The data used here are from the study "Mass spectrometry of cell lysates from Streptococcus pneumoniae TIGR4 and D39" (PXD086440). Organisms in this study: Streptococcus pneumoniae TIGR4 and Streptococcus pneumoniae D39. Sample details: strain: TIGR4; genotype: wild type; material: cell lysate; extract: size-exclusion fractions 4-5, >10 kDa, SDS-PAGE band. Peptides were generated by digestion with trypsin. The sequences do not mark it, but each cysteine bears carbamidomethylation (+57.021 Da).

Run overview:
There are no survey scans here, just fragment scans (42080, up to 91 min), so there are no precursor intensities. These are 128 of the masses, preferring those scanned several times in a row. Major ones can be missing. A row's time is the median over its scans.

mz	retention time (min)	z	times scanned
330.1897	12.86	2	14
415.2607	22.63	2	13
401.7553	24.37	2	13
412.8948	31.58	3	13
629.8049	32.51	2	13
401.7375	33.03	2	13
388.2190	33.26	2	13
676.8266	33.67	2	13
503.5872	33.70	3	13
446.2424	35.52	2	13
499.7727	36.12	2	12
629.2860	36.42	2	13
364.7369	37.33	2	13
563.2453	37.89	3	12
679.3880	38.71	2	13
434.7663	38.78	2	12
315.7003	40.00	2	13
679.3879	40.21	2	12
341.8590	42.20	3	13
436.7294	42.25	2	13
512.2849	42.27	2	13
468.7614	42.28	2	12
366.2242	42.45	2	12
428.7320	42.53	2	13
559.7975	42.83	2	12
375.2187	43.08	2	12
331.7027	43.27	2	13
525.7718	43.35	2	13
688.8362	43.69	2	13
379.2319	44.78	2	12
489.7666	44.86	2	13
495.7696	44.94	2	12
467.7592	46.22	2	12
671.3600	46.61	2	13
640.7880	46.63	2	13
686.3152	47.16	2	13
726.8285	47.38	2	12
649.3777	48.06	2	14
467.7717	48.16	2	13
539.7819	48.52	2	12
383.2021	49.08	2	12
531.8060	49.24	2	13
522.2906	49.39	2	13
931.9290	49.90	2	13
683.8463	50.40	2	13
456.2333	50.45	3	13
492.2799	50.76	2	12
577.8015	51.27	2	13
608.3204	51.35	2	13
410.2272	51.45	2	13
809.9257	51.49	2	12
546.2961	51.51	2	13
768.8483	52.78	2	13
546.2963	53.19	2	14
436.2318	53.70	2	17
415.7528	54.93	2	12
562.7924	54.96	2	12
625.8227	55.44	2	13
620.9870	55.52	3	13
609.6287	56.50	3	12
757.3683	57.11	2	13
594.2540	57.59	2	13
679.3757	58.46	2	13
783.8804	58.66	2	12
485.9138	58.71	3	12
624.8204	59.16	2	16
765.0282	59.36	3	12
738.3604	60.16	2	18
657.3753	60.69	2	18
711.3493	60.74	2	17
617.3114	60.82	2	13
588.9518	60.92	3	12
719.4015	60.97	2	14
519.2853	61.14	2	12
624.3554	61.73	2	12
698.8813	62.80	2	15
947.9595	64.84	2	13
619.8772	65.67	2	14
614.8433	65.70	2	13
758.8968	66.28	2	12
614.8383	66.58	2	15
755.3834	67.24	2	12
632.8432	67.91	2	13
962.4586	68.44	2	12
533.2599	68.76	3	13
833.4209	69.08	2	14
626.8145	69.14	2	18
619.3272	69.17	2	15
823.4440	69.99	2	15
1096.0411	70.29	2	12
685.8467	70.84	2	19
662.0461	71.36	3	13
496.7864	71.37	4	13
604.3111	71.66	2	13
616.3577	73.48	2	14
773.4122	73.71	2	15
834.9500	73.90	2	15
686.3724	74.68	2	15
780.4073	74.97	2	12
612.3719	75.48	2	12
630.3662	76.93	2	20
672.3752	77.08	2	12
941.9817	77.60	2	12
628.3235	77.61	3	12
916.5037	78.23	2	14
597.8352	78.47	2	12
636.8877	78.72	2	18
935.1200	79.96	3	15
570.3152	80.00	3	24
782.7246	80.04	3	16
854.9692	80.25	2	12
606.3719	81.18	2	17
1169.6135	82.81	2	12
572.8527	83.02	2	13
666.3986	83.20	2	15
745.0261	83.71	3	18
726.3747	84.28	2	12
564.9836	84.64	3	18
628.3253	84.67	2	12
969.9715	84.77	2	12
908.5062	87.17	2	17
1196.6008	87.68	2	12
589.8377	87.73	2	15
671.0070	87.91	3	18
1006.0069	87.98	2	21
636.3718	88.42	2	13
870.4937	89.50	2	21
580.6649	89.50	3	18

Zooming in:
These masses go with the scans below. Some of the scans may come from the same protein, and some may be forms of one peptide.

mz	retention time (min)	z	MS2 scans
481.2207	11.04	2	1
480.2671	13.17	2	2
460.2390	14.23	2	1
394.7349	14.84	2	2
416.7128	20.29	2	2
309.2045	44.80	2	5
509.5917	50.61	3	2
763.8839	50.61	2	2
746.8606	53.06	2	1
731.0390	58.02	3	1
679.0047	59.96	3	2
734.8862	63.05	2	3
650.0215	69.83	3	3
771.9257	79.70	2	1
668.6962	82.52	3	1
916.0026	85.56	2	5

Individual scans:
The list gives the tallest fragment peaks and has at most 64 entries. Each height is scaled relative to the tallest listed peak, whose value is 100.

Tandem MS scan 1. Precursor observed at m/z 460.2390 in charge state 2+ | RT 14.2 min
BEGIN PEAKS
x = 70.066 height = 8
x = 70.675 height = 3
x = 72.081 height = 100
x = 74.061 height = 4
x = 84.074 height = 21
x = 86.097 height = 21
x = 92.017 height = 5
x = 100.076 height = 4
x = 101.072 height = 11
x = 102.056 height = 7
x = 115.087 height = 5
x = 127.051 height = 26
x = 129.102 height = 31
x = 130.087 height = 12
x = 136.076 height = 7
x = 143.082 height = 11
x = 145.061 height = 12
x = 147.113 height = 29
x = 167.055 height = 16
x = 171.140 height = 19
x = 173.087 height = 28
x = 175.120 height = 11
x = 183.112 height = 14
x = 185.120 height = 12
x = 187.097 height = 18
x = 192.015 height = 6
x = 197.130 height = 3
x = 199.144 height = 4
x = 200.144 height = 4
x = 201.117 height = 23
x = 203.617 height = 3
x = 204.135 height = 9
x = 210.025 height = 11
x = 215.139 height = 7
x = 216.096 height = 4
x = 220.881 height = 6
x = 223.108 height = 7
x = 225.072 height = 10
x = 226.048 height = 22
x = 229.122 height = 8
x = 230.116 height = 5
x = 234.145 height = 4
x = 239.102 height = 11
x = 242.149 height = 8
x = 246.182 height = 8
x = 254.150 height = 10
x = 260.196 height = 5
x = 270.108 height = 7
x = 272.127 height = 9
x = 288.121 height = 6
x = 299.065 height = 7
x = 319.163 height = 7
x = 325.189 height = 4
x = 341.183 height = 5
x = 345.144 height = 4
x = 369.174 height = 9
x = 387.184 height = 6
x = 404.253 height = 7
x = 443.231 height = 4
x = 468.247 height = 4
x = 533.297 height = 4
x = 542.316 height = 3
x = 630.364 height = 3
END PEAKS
Annotation: no ion series assigned
Best match: not identified

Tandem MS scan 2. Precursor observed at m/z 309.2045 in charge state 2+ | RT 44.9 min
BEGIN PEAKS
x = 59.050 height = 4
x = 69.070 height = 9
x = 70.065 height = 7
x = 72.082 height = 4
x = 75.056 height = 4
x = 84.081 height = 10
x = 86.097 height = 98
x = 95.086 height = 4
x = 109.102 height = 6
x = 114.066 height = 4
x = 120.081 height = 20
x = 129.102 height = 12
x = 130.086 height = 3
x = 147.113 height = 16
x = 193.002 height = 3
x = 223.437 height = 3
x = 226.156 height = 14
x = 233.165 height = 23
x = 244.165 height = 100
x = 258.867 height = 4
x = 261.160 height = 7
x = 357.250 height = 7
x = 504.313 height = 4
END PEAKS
Annotation: no ion series assigned
Best match: no peptide assigned

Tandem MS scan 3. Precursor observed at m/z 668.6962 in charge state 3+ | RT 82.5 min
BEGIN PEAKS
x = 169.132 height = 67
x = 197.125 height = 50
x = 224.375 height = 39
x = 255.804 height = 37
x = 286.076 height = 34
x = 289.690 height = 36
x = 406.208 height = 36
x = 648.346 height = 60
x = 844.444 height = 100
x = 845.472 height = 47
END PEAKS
Annotation:
406.21 y3 +CVK
648.35 y5 +IE
844.44 y7 +PV
Best match: AFDKIETLELPVIECVK - tentative, 60%
Source protein: a variant or close relative of FeS assembly protein SufD (sufD, A0A0H2ZMP6), if the peptide is right

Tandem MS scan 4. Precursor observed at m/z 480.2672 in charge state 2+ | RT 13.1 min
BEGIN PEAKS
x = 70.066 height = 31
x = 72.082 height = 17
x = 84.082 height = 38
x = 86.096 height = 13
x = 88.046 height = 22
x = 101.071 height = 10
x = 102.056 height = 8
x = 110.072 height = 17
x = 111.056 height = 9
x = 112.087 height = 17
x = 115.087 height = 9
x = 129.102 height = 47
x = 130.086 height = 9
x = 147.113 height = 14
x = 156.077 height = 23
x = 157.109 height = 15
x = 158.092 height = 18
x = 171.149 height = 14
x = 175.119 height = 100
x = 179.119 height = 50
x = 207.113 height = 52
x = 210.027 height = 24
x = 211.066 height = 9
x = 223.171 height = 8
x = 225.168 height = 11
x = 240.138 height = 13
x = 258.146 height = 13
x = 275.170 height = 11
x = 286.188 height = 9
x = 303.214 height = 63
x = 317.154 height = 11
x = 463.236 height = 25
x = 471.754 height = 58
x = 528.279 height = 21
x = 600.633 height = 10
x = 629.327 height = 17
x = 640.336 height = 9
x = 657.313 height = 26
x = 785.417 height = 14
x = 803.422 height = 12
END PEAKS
Annotation:
175.12 y1 +R
303.21 y2 +K
803.42 y6
528.28 b4
785.42 b6 +EK
157.11 y1-H2O
158.09 y1-NH3
286.19 y2-NH3
471.75 parent-NH3^2
84.08 imm. K-NH3
86.10 imm. L/I
102.06 imm. E
112.09 imm. R-NH3
Best match: RIEEEKR - good, 95%
Source protein: DNA-directed RNA polymerase subunit omega (rpoZ, Q04J38)

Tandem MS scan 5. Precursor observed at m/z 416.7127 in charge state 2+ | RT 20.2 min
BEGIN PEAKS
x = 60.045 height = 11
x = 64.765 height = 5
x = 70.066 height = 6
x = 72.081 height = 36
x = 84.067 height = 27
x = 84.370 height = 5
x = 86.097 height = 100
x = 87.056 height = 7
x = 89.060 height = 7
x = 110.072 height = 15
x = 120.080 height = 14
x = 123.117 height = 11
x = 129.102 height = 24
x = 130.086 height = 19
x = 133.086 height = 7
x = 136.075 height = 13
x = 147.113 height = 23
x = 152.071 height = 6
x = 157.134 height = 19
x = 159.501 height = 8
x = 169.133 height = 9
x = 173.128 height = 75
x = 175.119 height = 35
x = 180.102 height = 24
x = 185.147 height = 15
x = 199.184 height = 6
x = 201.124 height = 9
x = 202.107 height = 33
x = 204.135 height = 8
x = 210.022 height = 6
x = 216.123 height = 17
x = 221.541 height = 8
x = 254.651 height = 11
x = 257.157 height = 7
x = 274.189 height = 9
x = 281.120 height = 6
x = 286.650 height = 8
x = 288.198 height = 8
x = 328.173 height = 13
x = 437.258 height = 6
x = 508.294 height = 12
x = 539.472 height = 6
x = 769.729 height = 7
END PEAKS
Annotation: no ion series assigned
Best match: no peptide assigned

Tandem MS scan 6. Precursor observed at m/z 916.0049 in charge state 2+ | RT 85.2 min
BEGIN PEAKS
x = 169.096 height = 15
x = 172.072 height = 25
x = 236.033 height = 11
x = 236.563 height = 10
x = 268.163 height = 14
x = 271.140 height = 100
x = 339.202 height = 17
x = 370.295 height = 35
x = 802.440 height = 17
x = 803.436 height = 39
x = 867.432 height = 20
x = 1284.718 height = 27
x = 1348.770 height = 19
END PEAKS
Annotation:
867.43 y7
172.07 b2 +NG
271.14 b3 +V
1284.72 y12-CH4SO
169.10 internal PA
268.16 internal PAV
Best match: NGVVLPAVITPFDTIM(ox)K - tentative, 60%
Source protein: YbbR-like lipoprotein, putative (SPD_1391, A0A0H2ZR21), if the peptide is right

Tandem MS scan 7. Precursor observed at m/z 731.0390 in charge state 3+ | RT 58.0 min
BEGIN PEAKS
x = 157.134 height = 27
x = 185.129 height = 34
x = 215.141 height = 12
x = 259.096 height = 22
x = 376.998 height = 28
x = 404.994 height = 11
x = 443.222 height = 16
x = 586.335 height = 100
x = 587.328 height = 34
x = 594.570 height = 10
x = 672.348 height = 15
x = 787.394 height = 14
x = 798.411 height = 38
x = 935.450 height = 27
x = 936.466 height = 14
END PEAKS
Annotation:
586.34 y5
798.41 y7 +PD
185.13 b2 +AL
443.22 b4 +EE
157.13 a2
215.14 internal TI
Best match: ALEEIESGNVTIHPDPEGKR - tentative, 60%
Source protein: DNA-directed RNA polymerase subunit omega (rpoZ, Q04J38), if the peptide is right

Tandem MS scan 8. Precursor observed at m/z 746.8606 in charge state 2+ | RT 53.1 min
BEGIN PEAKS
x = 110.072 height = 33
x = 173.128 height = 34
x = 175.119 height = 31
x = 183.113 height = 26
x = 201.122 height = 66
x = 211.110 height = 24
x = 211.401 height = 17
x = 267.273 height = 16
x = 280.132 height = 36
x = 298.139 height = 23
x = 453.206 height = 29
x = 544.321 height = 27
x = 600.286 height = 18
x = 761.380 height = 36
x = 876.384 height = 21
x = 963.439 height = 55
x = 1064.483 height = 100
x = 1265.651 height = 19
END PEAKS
Annotation:
175.12 y1 +R
761.38 y6
963.44 y8 +SD
1064.48 y9 +T
211.11 b2-H2O
298.14 b3-H2O
201.12 a2
Best match: EVSITSDQETLDR - good, 90%
Source protein: YbbR-like lipoprotein, putative (SPD_1391, A0A0H2ZR21)

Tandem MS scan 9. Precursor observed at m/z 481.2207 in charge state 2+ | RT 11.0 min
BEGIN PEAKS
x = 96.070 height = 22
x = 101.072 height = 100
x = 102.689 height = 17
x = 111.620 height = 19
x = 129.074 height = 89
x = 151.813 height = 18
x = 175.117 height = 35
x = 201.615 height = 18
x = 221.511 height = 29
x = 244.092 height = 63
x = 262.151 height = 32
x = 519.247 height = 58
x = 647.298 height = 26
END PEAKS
Annotation:
175.12 y1 +R
262.15 y2 +S
519.25 y4 +QE
647.30 y5 +Q
244.09 b3 +GAD
101.07 a2
Best match: GADAQQESR - firm, 99%
Source protein: FeS assembly protein SufD (sufD, A0A0H2ZMP6)

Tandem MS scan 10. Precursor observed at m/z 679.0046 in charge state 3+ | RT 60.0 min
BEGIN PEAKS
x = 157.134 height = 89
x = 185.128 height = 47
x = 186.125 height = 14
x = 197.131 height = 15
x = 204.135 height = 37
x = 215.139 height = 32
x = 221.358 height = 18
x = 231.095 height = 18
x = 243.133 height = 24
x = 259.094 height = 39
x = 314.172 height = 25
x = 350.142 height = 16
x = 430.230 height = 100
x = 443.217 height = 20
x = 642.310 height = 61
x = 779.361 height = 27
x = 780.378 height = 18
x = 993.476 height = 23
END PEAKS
Annotation:
204.14 y2 +GK
430.23 y4 +PE
642.31 y6 +PD
779.36 y7 +H
185.13 b2 +AL
314.17 b3 +E
443.22 b4 +E
186.13 y2-H2O
157.13 a2
197.13 internal TI-H2O
215.14 internal TI
243.13 internal LE
259.09 internal EE
Best match: ALEEIESGNVTIHPDPEGK - good, 90%
Source protein: DNA-directed RNA polymerase subunit omega (rpoZ, Q04J38)

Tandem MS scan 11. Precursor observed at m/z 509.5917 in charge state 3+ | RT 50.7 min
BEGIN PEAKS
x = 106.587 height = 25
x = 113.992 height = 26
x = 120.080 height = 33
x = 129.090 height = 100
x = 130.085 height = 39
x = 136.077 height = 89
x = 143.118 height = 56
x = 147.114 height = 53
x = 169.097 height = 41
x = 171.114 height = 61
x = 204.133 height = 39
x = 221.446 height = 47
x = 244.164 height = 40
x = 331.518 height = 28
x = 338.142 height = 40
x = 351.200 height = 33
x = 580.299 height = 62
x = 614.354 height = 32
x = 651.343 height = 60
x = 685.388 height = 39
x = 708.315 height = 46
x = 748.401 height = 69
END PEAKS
Annotation:
147.11 y1 +K
351.20 y3 +GF
580.30 y5 +TQ
651.34 y6 +A
748.40 y7 +P
338.14 b3 +AHE
708.32 b7
130.09 y1-NH3
120.08 imm. F
Best match: AHELEAGAPATQGFK - good, 90%
Source protein: DNA-directed RNA polymerase subunit omega (rpoZ, Q04J38)

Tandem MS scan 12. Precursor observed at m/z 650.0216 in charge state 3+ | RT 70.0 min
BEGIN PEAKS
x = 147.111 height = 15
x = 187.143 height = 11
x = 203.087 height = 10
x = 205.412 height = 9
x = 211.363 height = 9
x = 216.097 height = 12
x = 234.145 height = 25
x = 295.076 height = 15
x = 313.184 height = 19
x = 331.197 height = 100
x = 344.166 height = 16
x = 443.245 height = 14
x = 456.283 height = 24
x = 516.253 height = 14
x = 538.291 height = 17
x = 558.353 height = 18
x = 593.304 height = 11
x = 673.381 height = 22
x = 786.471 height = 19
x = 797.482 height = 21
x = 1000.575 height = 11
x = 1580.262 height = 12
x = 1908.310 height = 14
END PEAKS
Annotation:
147.11 y1 +K
234.15 y2 +S
331.20 y3 +P
558.35 y5 +KV
673.38 y6 +D
786.47 y7 +L
295.08 b2 +M(ox)M(ox)
313.18 y3-H2O
516.25 b9-H2O^2
443.25 internal IDTL
Best match: M(ox)M(ox)LKPSIDTLLDKVPSK - good, 90%
Source protein: DNA-directed RNA polymerase subunit omega (rpoZ, Q04J38)

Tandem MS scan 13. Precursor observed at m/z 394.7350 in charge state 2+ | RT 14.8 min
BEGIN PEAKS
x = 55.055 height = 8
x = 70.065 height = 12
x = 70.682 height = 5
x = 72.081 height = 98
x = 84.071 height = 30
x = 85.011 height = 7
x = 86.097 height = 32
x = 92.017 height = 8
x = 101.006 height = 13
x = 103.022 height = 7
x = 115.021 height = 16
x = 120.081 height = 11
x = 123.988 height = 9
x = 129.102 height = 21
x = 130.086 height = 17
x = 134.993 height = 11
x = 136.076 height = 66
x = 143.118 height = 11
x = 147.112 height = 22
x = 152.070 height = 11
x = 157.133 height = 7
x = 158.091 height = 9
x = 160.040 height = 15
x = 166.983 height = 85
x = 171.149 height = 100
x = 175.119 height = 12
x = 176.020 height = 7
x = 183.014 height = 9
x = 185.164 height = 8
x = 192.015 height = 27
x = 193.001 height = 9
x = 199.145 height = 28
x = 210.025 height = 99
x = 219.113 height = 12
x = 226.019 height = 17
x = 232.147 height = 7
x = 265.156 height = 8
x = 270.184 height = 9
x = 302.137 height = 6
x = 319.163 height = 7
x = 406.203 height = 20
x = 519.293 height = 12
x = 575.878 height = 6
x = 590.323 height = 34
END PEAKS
Annotation:
175.12 y1 +R
406.20 y4 +SSG
519.29 y5 +L
590.32 y6 +A
199.15 b2 +VV
270.18 b3 +A
158.09 y1-NH3
171.15 a2
72.08 imm. V
86.10 imm. L/I
Best match: VVALSSGR - firm, 98%
Source protein: FeS assembly protein SufD (sufD, A0A0H2ZMP6)

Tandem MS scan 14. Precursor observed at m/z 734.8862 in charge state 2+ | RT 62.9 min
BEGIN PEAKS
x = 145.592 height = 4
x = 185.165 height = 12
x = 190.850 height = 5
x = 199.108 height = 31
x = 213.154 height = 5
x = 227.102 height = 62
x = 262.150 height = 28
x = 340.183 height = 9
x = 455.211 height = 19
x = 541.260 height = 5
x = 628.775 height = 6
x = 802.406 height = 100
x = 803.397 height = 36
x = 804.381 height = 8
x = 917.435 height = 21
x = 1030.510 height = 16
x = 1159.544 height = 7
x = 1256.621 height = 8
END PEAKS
Annotation:
262.15 y2 +SR
802.41 y7
917.44 y8 +D
1030.51 y9 +I
1159.54 y10 +E
1256.62 y11 +P
185.17 a2
199.11 internal PE-CO
227.10 internal PE
455.21 internal PEID
541.26 internal PSQID
Best match: IVPEIDPSQIDSR - firm, 99%
Source protein: YbbR-like lipoprotein, putative (SPD_1391, A0A0H2ZR21)

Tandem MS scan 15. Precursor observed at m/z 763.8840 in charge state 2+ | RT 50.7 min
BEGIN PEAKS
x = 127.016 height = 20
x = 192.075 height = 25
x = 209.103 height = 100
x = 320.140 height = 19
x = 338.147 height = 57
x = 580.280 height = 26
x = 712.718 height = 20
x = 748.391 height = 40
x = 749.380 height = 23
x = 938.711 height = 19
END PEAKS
Annotation:
748.39 y7
209.10 b2 +AH
338.15 b3 +E
580.28 b5 +LE
320.14 b3-H2O
Best match: AHELEAGAPATQGFK - good, 90%
Source protein: DNA-directed RNA polymerase subunit omega (rpoZ, Q04J38)

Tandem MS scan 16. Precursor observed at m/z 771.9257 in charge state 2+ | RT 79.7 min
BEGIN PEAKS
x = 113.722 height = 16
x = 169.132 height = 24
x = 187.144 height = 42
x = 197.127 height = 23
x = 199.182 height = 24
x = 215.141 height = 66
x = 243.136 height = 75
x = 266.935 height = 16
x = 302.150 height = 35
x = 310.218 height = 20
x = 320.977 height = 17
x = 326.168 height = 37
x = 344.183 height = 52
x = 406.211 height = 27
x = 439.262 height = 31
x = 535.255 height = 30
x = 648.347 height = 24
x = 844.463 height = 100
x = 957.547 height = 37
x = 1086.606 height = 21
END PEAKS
Annotation:
406.21 y3 +CVK
535.26 y4 +E
648.35 y5 +I
844.46 y7 +PV
957.55 y8 +L
1086.61 y9 +E
243.14 b2 +IE
344.18 b3 +T
326.17 b3-H2O
439.26 b4-H2O
215.14 a2
Best match: IETLELPVIECVK - firm, 99%
Source protein: a variant or close relative of FeS assembly protein SufD (sufD, A0A0H2ZMP6)

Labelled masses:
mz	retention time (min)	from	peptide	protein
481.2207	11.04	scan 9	GADAQQESR	sufD
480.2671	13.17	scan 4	RIEEEKR	rpoZ
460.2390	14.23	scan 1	no label	-
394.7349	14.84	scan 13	VVALSSGR	sufD
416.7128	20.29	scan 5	no label	-
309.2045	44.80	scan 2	no label	-
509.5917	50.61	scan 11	AHELEAGAPATQGFK	rpoZ
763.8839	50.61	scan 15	AHELEAGAPATQGFK	rpoZ
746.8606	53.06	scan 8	EVSITSDQETLDR	YbbR-like lipoprotein, putative (A0A0H2ZR21)
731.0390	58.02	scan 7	ALEEIESGNVTIHPDPEGKR (uncertain)	rpoZ, if the peptide is right
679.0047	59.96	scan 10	ALEEIESGNVTIHPDPEGK	rpoZ
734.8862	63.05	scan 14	IVPEIDPSQIDSR	YbbR-like lipoprotein, putative (A0A0H2ZR21)
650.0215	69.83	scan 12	M(ox)M(ox)LKPSIDTLLDKVPSK	rpoZ
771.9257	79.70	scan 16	IETLELPVIECVK	a variant or close relative of sufD
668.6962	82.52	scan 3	AFDKIETLELPVIECVK (uncertain)	a variant or close relative of sufD, if the peptide is right
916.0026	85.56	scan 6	NGVVLPAVITPFDTIM(ox)K (uncertain)	YbbR-like lipoprotein, putative (A0A0H2ZR21), if the peptide is right

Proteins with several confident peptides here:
- Scans 4, 10, 11, 12 and 15: 4 peptides of DNA-directed RNA polymerase subunit omega (rpoZ, Q04J38). These scans cover residues 1-17, 28-42, 50-68 and 75-81 of its 104 residues. Scan 7 may belong here too.
- Scans 8 and 14: 2 peptides of YbbR-like lipoprotein, putative (SPD_1391, A0A0H2ZR21). These scans cover residues 142-154 and 166-178 of its 259 residues. Scan 6 may belong here too.
- Scans 9, 13 and 16: 3 peptides of FeS assembly protein SufD (sufD, A0A0H2ZMP6) or of its close relatives. Scan 3 may belong here too.